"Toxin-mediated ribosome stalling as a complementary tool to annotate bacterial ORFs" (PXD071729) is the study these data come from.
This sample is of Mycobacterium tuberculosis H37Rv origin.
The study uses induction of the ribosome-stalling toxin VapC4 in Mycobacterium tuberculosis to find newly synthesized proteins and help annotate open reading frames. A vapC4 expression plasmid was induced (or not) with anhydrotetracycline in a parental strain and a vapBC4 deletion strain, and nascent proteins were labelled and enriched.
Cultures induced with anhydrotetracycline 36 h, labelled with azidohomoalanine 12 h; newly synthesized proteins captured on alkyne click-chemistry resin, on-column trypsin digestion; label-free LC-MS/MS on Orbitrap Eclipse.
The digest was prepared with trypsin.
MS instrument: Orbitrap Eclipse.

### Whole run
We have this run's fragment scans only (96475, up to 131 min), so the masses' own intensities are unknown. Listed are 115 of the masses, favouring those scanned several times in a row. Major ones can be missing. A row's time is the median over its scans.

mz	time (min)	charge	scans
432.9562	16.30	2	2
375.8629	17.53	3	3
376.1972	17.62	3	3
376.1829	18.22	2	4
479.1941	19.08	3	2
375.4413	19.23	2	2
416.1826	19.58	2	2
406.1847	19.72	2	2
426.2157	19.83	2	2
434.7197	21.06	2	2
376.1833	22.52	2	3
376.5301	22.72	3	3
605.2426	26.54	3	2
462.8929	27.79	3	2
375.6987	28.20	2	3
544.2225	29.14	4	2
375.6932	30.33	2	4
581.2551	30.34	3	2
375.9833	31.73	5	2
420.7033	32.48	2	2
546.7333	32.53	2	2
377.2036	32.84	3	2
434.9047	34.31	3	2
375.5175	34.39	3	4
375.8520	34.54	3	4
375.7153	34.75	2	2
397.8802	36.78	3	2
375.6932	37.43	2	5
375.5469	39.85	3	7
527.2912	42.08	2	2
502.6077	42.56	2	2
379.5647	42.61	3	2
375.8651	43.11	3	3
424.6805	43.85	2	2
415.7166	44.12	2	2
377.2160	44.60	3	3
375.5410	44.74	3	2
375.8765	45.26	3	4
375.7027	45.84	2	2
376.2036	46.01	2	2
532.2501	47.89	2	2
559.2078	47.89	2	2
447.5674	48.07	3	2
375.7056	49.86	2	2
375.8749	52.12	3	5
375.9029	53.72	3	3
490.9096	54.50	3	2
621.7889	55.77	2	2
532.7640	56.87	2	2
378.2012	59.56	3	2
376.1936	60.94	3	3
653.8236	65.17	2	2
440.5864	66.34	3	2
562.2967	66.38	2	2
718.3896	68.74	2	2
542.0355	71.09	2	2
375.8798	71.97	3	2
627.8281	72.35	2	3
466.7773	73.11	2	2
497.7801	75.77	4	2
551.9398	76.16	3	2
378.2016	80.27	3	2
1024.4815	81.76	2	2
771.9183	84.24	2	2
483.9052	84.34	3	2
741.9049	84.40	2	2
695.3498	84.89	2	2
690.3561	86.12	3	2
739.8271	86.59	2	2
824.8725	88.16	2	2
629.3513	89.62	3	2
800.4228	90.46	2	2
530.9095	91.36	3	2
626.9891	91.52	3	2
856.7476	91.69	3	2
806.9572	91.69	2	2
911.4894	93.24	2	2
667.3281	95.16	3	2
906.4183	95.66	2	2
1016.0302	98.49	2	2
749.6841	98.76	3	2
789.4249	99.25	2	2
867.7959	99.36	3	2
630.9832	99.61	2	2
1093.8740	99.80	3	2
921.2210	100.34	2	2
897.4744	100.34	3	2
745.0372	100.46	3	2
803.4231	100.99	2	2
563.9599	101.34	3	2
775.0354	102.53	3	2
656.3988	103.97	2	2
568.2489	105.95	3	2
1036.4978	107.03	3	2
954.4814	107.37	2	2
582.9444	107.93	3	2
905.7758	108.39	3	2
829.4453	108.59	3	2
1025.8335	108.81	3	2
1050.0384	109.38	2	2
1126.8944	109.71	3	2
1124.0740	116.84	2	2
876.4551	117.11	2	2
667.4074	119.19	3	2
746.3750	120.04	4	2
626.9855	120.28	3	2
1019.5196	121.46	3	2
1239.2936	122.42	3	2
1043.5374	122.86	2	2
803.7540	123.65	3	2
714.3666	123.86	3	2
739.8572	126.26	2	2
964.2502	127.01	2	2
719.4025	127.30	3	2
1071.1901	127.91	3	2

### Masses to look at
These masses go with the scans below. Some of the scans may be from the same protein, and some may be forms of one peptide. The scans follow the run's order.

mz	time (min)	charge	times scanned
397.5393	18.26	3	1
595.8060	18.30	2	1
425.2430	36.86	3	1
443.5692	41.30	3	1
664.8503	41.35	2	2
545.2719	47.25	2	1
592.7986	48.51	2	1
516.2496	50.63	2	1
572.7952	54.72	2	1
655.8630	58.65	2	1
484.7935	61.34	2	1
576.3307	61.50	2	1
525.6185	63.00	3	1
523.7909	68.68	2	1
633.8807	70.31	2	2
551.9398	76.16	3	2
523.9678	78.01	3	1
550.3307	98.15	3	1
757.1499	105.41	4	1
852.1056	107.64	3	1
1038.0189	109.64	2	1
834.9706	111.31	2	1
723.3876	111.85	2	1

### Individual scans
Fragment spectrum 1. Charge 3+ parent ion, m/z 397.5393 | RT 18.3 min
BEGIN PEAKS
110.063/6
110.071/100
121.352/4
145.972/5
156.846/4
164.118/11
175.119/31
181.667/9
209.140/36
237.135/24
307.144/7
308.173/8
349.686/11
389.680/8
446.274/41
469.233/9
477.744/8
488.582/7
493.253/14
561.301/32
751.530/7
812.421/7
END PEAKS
Putative peptide: HVAANHDGTIR
Estimated probability: 99%
Assignments:
175.119  y1
446.274  y4
561.301  y5
349.686  y6++
477.744  y9++
237.135  b2
308.173  b3
493.253  b5
469.233  y9-NH3++
307.144  b6-NH3++
209.140  a2
110.071  imm. H

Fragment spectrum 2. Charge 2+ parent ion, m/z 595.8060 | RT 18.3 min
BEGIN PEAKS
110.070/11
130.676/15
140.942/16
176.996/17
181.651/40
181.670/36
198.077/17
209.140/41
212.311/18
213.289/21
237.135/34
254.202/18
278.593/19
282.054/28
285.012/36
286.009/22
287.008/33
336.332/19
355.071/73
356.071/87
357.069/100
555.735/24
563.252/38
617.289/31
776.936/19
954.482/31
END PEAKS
Putative peptide: HVAANHDGTIR
Estimated probability: 60%
Assignments:
954.482  y9
237.135  b2
209.140  a2
110.070  imm. H

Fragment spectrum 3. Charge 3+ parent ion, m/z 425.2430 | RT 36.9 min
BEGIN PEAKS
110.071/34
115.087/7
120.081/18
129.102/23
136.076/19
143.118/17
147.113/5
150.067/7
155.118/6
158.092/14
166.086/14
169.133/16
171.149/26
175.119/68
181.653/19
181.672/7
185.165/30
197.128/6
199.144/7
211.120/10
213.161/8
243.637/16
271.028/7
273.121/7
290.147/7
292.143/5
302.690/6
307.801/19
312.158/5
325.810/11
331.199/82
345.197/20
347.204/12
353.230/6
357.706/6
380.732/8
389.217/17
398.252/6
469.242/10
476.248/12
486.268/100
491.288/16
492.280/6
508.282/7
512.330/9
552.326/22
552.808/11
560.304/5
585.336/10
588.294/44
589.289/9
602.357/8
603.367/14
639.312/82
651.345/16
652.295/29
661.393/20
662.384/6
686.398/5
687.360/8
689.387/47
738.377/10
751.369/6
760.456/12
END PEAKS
Putative peptide: GLARPGHVPVDR
Estimated probability: 99%
Assignments:
175.119  y1
290.147  y2
389.217  y3
486.268  y4
243.637  y4++
585.336  y5
398.252  b4
552.326  b6
689.387  b7
345.197  b7++
158.092  y1-NH3
273.121  y2-NH3
469.242  y4-NH3
508.282  y9-NH3++
143.118  a2
661.393  a7
292.143  int. PGH
312.158  int. PVD
110.071  imm. H
Looks chimeric with: LVYETAR [z=2] - b2 213.161, y3 347.204, y4 476.248, y5 639.312, y6 738.377

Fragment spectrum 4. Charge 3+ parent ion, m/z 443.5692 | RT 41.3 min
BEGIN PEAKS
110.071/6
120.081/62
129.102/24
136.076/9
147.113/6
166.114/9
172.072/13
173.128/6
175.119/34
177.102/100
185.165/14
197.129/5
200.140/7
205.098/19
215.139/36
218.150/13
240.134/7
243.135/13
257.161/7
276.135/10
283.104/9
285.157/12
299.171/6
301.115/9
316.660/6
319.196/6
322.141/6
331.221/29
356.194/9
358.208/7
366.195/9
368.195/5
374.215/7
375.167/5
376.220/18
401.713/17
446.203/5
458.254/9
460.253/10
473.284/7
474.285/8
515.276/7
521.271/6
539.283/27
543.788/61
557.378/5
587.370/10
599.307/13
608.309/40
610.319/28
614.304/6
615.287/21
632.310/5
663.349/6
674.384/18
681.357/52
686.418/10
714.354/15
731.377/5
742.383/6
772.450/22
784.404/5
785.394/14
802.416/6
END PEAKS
Putative peptide: LEGNIAVGEDRR
Estimated probability: 99%
Assignments:
175.119  y1
331.221  y2
166.114  y2++
632.310  y5
316.660  y5++
731.377  y6
366.195  y6++
802.416  y7
401.713  y7++
458.254  y8++
515.276  y9++
543.788  y10++
608.309  y11++
243.135  b2
614.304  y5-H2O
615.287  y5-NH3
714.354  y6-NH3
784.404  y7-H2O
785.394  y7-NH3
599.307  y11-H2O++
215.139  a2
283.104  int. EGN-H2O
285.157  int. GNI
299.171  int. NIA
301.115  int. EGN
356.194  int. GNIA
Looks chimeric with: GFAAYGTAK [z=2] - y1 147.113, b2 205.098, y2 218.150, b3 276.135, y3 319.196, y4 376.220, y5 539.283, y6 610.319, y7 681.357

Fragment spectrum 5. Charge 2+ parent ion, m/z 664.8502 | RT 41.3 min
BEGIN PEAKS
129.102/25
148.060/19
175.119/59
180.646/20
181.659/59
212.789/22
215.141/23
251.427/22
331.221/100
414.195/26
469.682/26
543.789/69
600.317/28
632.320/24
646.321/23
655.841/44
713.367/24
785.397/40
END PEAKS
The same neutral mass as scan 4, in a different charge state and at about the same time. The peaks in common include scan 4's y1, y2, y5 and y10++.
Putative peptide: LEGNIAVGEDRR
Estimated probability: 90%
Assignments:
175.119  y1
331.221  y2
632.320  y5
543.789  y10++
414.195  b4
713.367  y6-H2O
785.397  y7-NH3
215.141  a2
655.841  prec-H2O++

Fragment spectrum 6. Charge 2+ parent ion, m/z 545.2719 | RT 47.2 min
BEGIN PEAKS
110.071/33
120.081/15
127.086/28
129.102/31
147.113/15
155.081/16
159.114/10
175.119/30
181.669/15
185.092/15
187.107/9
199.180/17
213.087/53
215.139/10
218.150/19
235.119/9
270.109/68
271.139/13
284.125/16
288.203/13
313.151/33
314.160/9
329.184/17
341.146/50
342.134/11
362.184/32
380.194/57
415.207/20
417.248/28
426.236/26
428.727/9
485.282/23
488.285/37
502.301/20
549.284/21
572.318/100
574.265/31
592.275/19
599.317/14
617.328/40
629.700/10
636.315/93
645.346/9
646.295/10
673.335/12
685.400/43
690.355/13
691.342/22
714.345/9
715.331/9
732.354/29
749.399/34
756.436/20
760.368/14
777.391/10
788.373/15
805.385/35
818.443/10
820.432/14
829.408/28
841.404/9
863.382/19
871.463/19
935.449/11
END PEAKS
Putative peptide: GPDAISGGLM[+15.9949]R
Estimated probability: 99%
Assignments:
175.119  y1
549.284  y5
636.315  y6
749.399  y7
820.432  y8
155.081  b2
270.109  b3
341.146  b4
485.282  y5-CH4SO
572.318  y6-CH4SO
685.400  y7-CH4SO
756.436  y8-CH4SO
871.463  y9-CH4SO
127.086  a2
313.151  a4
284.125  int. PDA
329.184  int. AISG
Looks chimeric with: ELHPDVNPDEAAQAK [z=3] - y1 147.113, y2 218.150, b3 380.194, y4 417.248, y5 488.285, b5 592.275, y6 617.328, b6 691.342, y7 732.354, b7 805.385, y8 829.408

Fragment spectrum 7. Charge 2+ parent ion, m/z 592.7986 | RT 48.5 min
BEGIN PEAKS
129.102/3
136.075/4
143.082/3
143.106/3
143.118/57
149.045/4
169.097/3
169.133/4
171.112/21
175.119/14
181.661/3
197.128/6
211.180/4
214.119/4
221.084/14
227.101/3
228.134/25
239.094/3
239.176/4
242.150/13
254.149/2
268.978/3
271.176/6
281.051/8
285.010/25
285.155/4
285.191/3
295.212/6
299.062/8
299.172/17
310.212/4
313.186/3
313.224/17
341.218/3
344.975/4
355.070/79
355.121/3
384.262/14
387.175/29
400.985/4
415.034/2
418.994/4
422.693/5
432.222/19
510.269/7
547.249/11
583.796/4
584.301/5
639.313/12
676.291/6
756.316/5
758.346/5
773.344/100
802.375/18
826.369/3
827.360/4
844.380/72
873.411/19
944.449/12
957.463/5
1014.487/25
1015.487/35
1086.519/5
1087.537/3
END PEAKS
Putative peptide: GIGIAPEDQER
Estimated probability: 99%
Assignments:
175.119  y1
432.222  y3
547.249  y4
676.291  y5
773.344  y6
387.175  y6++
844.380  y7
422.693  y7++
957.463  y8
1014.487  y9
171.112  b2
228.134  b3
341.218  b4
756.316  y6-NH3
826.369  y7-H2O
827.360  y7-NH3
143.118  a2
313.224  a4
583.796  prec-H2O++
169.097  int. AP
227.101  int. PE
584.301  prec-H2O++ iso1
Looks chimeric with: VAAAAYETAYR [z=2] - b3 242.150, b4 313.186, y4 510.269, y5 639.313, y6 802.375, y7 873.411, y8 944.449, y9 1015.487, y10 1086.519

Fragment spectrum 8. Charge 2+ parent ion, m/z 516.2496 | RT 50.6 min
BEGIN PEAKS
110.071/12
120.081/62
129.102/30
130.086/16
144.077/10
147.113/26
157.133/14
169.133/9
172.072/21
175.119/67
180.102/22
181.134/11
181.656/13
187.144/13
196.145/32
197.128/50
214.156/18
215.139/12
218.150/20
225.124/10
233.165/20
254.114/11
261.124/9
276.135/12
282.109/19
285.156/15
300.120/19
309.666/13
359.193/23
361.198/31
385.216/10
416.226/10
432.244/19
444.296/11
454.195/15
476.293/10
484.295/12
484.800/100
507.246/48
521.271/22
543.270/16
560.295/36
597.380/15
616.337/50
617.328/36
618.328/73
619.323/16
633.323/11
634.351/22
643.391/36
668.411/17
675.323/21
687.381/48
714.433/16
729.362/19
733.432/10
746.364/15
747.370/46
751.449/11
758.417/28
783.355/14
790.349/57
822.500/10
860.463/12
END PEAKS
Putative peptide: QLDDQAWR
Estimated probability: 99%
Assignments:
175.119  y1
361.198  y2
560.295  y4
675.323  y5
790.349  y6
543.270  y4-NH3
225.124  b2-NH3
454.195  b4-H2O
214.156  a2
507.246  prec-H2O++

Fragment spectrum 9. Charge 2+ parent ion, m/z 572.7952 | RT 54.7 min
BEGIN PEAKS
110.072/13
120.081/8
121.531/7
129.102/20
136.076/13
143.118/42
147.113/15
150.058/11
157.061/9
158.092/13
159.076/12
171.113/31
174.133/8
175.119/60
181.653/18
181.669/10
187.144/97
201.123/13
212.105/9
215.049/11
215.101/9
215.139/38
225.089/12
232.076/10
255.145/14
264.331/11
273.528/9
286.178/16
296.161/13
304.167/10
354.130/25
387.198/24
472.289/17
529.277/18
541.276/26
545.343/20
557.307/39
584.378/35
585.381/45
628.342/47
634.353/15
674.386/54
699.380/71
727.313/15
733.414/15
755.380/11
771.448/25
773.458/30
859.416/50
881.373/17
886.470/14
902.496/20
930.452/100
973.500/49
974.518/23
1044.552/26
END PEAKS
Putative peptide: TLAC[+57.0215]AAGLPDR
Estimated probability: 99%
Assignments:
175.119  y1
387.198  y3
557.307  y5
628.342  y6
699.380  y7
859.416  y8
930.452  y9
215.139  b2
286.178  b3
158.092  y1-NH3
187.144  a2

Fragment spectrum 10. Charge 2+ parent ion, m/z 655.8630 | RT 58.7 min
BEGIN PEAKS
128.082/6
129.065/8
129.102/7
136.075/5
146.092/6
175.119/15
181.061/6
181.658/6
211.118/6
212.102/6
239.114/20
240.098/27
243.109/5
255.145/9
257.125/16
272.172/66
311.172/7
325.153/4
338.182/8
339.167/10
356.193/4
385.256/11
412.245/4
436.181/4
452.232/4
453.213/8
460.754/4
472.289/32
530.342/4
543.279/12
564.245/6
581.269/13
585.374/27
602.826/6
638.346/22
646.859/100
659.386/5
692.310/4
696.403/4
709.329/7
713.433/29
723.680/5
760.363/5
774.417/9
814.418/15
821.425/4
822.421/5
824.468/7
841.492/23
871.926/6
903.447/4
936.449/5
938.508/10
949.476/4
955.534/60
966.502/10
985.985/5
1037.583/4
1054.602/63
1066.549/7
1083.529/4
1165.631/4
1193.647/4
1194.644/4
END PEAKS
Putative peptide: QQVNQQLSIPR
Estimated probability: 99%
Assignments:
175.119  y1
272.172  y2
385.256  y3
472.289  y4
585.374  y5
713.433  y6
841.492  y7
955.534  y8
1054.602  y9
257.125  b2
356.193  b3
255.145  y2-NH3
696.403  y6-NH3
824.468  y7-NH3
412.245  y7-H2O++
938.508  y8-NH3
1037.583  y9-NH3
1165.631  y10-NH3
239.114  b2-H2O
240.098  b2-NH3
338.182  b3-H2O
339.167  b3-NH3
453.213  b4-NH3
581.269  b5-NH3
709.329  b6-NH3
821.425  b7-H2O
646.859  prec-H2O++
243.109  int. NQ

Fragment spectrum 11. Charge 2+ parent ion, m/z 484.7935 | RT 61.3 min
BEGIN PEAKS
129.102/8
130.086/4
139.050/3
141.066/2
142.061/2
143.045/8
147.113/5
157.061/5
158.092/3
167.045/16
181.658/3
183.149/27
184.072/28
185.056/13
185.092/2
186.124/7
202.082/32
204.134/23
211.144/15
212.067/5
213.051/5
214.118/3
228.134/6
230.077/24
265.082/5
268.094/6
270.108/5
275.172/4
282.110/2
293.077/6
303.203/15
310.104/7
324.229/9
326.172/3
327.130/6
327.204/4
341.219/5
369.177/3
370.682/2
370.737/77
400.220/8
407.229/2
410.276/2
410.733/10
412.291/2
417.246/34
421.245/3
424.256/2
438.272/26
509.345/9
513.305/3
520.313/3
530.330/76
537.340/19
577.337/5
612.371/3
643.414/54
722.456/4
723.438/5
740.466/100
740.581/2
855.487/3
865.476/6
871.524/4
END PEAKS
Putative peptide: unknown
Seems to contain ions of: NDPLLNVGK [z=2] - y1 147.113, y2 204.134, b2 230.077, y3 303.203, b3 327.130, y4 417.246, y5 530.330, y6 643.414, y7 740.466

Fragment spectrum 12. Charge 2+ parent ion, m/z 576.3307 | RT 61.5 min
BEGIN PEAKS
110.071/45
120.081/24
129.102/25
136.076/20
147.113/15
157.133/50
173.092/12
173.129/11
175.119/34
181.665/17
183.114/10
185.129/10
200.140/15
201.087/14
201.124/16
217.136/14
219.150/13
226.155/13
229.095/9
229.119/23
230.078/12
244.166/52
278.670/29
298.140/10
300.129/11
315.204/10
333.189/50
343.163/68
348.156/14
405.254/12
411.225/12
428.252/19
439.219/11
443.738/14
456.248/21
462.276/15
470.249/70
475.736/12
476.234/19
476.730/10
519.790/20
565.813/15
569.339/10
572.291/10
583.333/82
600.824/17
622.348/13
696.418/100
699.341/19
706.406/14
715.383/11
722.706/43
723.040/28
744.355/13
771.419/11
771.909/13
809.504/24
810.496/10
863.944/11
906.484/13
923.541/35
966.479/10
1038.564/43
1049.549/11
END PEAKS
Putative peptide: IDNLLLHGTR
Estimated probability: 99%
Assignments:
175.119  y1
333.189  y3
470.249  y4
583.333  y5
696.418  y6
809.504  y7
405.254  y7++
923.541  y8
462.276  y8++
1038.564  y9
519.790  y9++
229.119  b2
343.163  b3
456.248  b4
439.219  b4-NH3
201.124  a2
428.252  a4
230.078  int. DN
110.071  imm. H

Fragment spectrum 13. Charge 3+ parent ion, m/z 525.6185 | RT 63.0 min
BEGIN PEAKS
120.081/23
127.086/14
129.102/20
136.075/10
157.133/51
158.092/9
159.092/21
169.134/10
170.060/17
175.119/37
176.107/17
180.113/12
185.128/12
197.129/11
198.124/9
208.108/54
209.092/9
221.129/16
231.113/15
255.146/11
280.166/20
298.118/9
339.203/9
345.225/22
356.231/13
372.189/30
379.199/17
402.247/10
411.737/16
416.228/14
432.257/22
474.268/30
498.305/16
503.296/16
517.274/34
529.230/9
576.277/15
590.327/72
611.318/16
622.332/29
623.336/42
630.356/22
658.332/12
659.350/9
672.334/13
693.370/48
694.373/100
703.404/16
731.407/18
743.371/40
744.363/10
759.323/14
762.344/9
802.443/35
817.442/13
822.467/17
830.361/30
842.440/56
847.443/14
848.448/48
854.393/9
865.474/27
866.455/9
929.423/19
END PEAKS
Putative peptide: none found

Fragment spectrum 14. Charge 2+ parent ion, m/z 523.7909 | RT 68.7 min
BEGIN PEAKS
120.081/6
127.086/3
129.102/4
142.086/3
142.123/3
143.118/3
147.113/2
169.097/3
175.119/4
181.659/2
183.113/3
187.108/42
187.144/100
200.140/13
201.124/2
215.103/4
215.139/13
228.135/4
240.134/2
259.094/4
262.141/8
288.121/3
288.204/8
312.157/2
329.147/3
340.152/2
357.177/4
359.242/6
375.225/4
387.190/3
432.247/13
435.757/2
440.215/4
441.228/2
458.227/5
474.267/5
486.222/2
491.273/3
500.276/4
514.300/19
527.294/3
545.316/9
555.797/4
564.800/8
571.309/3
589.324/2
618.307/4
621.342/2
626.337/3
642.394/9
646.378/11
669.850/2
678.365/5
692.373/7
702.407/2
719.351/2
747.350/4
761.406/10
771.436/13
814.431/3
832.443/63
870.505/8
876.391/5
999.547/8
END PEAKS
Putative peptide: TIADTLGIDK
Estimated probability: 99%
Assignments:
147.113  y1
262.141  y2
375.225  y3
432.247  y4
646.378  y6
761.406  y7
832.443  y8
215.139  b2
129.102  y1-H2O
814.431  y8-H2O
187.144  a2
288.121  int. ADT
387.190  int. DTLG
Looks chimeric with: DVNIEEVEKPELR [z=3] - y1 175.119, b2 215.103, y2 288.204, b3 329.147, y4 514.300, y5 642.394, y6 771.436, y7 870.505, y8 999.547

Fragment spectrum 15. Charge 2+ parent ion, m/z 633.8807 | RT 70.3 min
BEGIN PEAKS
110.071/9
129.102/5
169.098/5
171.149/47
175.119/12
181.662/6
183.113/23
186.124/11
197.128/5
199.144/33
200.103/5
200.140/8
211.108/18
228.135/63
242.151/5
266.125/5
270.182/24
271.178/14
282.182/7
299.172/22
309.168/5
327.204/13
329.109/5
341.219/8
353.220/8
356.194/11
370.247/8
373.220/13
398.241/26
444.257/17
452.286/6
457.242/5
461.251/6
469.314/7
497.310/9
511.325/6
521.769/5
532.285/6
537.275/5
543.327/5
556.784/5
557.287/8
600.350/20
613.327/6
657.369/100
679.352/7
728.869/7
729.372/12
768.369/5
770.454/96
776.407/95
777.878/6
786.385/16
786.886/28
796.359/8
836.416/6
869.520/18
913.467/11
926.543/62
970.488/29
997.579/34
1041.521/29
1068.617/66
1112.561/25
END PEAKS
Putative peptide: VVAAGVLGGVAPTR
Estimated probability: 99%
Assignments:
175.119  y1
373.220  y3
444.257  y4
543.327  y5
600.350  y6
657.369  y7
770.454  y8
869.520  y9
926.543  y10
997.579  y11
1068.617  y12
199.144  b2
270.182  b3
341.219  b4
398.241  b5
497.310  b6
356.194  y3-NH3
171.149  a2
370.247  a5
469.314  a6
169.098  int. AP
200.103  int. AAG
228.135  int. AGV
242.151  int. VAA
299.172  int. VAAG
327.204  int. GVLG

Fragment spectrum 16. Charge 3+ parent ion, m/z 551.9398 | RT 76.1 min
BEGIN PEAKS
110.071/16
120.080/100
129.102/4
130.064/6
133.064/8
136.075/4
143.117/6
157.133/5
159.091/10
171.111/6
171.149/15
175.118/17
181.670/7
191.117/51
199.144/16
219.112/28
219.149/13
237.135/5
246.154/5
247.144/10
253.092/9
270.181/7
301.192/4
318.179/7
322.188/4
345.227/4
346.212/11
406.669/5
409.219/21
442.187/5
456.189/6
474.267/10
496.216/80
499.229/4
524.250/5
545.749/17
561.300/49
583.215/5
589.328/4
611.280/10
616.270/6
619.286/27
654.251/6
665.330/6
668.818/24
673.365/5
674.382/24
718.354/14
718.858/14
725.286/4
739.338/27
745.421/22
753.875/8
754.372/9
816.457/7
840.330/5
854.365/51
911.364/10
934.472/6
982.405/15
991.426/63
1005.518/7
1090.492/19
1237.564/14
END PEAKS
Putative peptide: FAVVFVHDQSDYAR
Estimated probability: 99%
Assignments:
175.118  y1
246.154  y2
409.219  y3
524.250  y4
611.280  y5
739.338  y6
854.365  y7
991.426  y8
496.216  y8++
1090.492  y9
545.749  y9++
1237.564  y10
619.286  y10++
668.818  y11++
718.354  y12++
753.875  y13++
219.112  b2
318.179  b3
191.117  a2
143.117  int. AV-CO
171.111  int. AV
171.149  int. VV-CO
199.144  int. VV
219.149  int. VF-CO
237.135  int. VH
247.144  int. VF
253.092  int. HD
270.181  int. AVV
346.212  int. VVF
499.229  int. FVHD
110.071  imm. H
120.080  imm. F
136.075  imm. Y
718.858  y12++ iso1
754.372  y13++ iso1
Looks chimeric with: GQHDSEWAAISEVAR [z=3] - y3 345.227, y4 474.267, y5 561.300, b6 654.251, y6 674.382, y7 745.421, y8 816.457, b7 840.330, b8 911.364, b9 982.405

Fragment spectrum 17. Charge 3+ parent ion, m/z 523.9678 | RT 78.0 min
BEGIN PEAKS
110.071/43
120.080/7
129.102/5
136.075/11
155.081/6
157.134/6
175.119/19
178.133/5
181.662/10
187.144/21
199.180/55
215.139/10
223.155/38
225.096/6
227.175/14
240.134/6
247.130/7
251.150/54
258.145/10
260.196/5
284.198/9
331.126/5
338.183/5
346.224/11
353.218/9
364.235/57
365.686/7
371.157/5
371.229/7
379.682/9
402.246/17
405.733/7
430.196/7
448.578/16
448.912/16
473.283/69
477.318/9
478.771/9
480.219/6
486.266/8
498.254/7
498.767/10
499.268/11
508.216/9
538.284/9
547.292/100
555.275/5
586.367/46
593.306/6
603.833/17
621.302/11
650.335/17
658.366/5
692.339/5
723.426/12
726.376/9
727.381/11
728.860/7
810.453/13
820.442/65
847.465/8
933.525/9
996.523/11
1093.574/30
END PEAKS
Putative peptide: LLHLPGESHLAGLGR
Estimated probability: 99%
Assignments:
175.119  y1
402.246  y4
473.283  y5
586.367  y6
723.426  y7
810.453  y8
405.733  y8++
996.523  y10
498.767  y10++
1093.574  y11
547.292  y11++
603.833  y12++
448.578  y13+++
227.175  b2
364.235  b3
477.318  b4
847.465  b8
538.284  y11-H2O++
346.224  b3-H2O
199.180  a2
155.081  int. PG
223.155  int. LH-CO
225.096  int. SH
251.150  int. LH
338.183  int. SHL
371.157  int. PGES
508.216  int. PGESH
621.302  int. PGESHL
110.071  imm. H
448.912  y13+++ iso1
499.268  y10++ iso1
Looks chimeric with: LLGLSSSELK [z=2] - y2 260.196, b3 284.198, y6 650.335, y8 820.442, y9 933.525

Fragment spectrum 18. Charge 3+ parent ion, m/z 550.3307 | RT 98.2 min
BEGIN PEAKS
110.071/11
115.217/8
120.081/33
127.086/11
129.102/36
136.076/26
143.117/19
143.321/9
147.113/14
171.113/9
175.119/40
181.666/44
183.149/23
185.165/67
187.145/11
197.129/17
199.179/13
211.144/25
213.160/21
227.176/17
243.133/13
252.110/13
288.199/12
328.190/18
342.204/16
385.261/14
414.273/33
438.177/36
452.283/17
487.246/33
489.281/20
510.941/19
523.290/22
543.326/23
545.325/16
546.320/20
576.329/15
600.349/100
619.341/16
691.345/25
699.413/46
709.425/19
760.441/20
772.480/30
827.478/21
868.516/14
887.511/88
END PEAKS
Putative peptide: LGSAVAPLLQVGGTPLR
Estimated probability: 99%
Assignments:
175.119  y1
288.199  y2
385.261  y3
543.326  y5
600.349  y6
699.413  y7
827.478  y8
171.113  b2
709.425  b8
143.117  a2

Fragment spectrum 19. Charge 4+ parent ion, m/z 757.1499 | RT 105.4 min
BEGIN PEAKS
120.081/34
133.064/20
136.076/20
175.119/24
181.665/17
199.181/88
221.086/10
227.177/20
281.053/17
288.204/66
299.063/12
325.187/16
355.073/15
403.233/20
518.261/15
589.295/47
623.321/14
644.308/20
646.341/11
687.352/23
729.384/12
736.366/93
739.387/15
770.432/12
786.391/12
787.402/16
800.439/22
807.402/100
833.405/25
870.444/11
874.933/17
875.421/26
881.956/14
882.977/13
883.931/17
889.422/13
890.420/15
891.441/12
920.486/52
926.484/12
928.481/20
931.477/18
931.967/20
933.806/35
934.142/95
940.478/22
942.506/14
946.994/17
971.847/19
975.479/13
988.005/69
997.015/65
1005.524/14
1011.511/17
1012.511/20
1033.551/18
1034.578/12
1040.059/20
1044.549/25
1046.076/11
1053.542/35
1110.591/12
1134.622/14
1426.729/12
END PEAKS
Putative peptide: LIGVDRPGIGASTPHQYETILAFADDLR
Estimated probability: 90%
Assignments:
175.119  y1
288.204  y2
403.233  y3
518.261  y4
589.295  y5
736.366  y6
807.402  y7
920.486  y8
1134.622  y10
1426.729  y12
933.806  y26+++
227.177  b2
800.439  b16++
881.956  b17++
997.015  b19++
1053.542  b20++
623.321  y11-H2O++
988.005  b19-H2O++
1044.549  b20-H2O++
199.181  a2
325.187  int. PGIG
120.081  imm. F
136.076  imm. Y
934.142  y26+++ iso1

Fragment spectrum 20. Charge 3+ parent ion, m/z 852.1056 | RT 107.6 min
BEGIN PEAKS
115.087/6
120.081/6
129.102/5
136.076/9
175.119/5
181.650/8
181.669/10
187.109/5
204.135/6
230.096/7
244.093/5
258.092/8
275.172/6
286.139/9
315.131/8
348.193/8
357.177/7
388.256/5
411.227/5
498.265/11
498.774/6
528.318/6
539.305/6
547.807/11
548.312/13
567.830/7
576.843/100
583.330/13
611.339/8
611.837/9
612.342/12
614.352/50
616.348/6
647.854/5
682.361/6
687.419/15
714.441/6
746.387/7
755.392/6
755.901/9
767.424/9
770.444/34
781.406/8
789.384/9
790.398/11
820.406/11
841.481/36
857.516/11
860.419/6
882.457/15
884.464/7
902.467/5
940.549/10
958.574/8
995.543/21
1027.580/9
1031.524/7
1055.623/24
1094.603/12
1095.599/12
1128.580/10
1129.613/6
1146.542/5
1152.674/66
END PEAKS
Putative peptide: DGIADLGFIENPC[+57.0215]PPTGLGSVVVAR
Estimated probability: 90%
Assignments:
175.119  y1
687.419  y7
857.516  y9
958.574  y10
1055.623  y11
528.318  y11++
1152.674  y12
576.843  y12++
286.139  b3
357.177  b4
789.384  b8
902.467  b9
1031.524  b10
940.549  y10-H2O
567.830  y12-H2O++
647.854  y13-H2O++
884.464  b9-H2O
120.081  imm. F

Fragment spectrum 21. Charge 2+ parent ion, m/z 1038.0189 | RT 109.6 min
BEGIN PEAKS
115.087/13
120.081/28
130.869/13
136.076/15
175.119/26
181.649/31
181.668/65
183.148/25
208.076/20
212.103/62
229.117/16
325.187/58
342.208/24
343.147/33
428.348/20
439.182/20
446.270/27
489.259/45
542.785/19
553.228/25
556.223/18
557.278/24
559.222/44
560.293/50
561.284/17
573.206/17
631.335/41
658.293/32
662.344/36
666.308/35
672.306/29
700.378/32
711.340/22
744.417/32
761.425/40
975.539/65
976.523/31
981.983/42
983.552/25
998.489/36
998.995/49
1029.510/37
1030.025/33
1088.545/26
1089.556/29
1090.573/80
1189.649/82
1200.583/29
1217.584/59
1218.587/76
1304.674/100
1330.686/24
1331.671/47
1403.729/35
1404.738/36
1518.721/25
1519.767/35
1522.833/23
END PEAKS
Putative peptide: LPNMTDVDVDTIVSEAISR
Estimated probability: 99%
Assignments:
175.119  y1
446.270  y4
662.344  y6
761.425  y7
975.539  y9
1090.573  y10
1189.649  y11
1304.674  y12
1403.729  y13
325.187  b3
557.278  b5
672.306  b6
183.148  a2
1029.510  prec-NH3++
559.222  int. PNMTD
1404.738  y13 iso1
Looks chimeric with: IDIAFNNAGISPPEDNLIENTELAAWQR [z=3] - b2 229.117, y3 489.259, y4 560.293, y5 631.335, y6 744.417, y9 1088.545, y10 1217.584

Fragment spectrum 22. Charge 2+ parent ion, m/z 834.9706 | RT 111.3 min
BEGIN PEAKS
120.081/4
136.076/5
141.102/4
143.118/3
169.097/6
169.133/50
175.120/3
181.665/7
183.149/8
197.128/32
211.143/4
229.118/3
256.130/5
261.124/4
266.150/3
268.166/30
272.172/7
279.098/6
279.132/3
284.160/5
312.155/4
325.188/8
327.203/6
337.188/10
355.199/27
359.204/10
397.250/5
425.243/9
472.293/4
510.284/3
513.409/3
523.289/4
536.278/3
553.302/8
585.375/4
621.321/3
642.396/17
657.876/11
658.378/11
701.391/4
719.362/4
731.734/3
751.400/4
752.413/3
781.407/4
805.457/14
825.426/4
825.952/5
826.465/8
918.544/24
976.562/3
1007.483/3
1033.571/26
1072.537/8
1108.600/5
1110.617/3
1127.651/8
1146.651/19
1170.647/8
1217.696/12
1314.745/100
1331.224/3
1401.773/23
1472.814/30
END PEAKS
Putative peptide: PVASPALDLYGLLSPR
Estimated probability: 99%
Assignments:
175.120  y1
272.172  y2
359.204  y3
472.293  y4
585.375  y5
642.396  y6
805.457  y7
918.544  y8
1033.571  y9
1146.651  y10
1217.696  y11
1314.745  y12
657.876  y12++
1401.773  y13
701.391  y13++
1472.814  y14
197.128  b2
268.166  b3
355.199  b4
523.289  b6
751.400  b8
337.188  b4-H2O
169.133  a2
327.203  a4
826.465  prec-NH3++
141.102  int. PA-CO
169.097  int. PA
229.118  int. LD
256.130  int. ASP
136.076  imm. Y
658.378  y12++ iso1

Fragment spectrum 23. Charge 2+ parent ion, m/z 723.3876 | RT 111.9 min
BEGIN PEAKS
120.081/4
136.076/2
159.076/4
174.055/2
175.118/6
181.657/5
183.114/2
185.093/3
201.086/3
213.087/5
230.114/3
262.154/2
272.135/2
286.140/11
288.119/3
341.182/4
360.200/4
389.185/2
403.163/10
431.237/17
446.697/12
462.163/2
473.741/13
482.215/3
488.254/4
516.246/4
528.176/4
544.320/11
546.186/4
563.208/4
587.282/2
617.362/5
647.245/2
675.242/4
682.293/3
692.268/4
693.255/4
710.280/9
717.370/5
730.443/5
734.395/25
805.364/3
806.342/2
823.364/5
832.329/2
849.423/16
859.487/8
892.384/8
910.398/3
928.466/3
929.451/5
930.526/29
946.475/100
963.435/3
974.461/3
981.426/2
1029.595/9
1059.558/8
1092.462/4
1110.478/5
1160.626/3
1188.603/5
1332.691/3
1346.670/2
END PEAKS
Putative peptide: LGDMVAELIELSR
Estimated probability: 99%
Assignments:
175.118  y1
262.154  y2
617.362  y5
730.443  y6
859.487  y7
930.526  y8
1029.595  y9
1160.626  y10
1332.691  y12
286.140  b3
516.246  b5
587.282  b6
488.254  a5

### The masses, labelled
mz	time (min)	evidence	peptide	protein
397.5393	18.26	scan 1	HVAANHDGTIR	senX3
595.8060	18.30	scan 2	HVAANHDGTIR (uncertain)	senX3, if the peptide is right
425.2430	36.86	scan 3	GLARPGHVPVDR	Rv3633
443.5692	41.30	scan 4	LEGNIAVGEDRR	Conserved protein (O05293)
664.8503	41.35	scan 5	LEGNIAVGEDRR	Conserved protein (O05293)
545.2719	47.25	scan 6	GPDAISGGLM[+15.9949]R	Conserved protein (O05293)
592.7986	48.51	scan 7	GIGIAPEDQER	senX3
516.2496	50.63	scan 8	QLDDQAWR	senX3
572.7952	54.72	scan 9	TLAC[+57.0215]AAGLPDR	Conserved protein (O05293)
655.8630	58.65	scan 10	QQVNQQLSIPR	Rv3633
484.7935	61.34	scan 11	unknown	-
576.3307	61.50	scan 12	IDNLLLHGTR	Rv3633
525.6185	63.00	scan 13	unknown	-
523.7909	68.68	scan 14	TIADTLGIDK	Conserved protein (O05293)
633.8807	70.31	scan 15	VVAAGVLGGVAPTR	Conserved protein (O05293)
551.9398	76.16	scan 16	FAVVFVHDQSDYAR	senX3
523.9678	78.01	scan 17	LLHLPGESHLAGLGR	Conserved protein (O05293)
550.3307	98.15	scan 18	LGSAVAPLLQVGGTPLR	Conserved protein (O05293)
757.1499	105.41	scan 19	LIGVDRPGIGASTPHQYETILAFADDLR	Conserved protein (O05293)
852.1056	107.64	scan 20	DGIADLGFIENPC[+57.0215]PPTGLGSVVVAR	Rv2282c
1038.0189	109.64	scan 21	LPNMTDVDVDTIVSEAISR	senX3
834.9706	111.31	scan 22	PVASPALDLYGLLSPR	Conserved protein (O05293)
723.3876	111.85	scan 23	LGDMVAELIELSR	senX3

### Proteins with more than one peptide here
- Scans 1, 7, 8, 16, 21 and 23: 6 peptides of Sensor-like histidine kinase SenX3 (senX3, P9WGK5). These scans cover residues 89-96, 140-153, 207-219, 226-244, 313-323 and 351-361 of its 410 residues. Scan 2 may belong here too.
- Scans 3, 10 and 12: 3 peptides of Uncharacterized protein Rv3633 (Rv3633, P9WI89). These scans cover residues 58-69, 77-86 and 225-235 of its 291 residues.
- Scans 4, 5, 6, 9, 14, 15, 17, 18, 19 and 22: 9 peptides of Conserved protein (Rv1191, O05293). These scans cover residues 10-21, 63-100, 113-165, 177-192 and 272-286 of its 304 residues.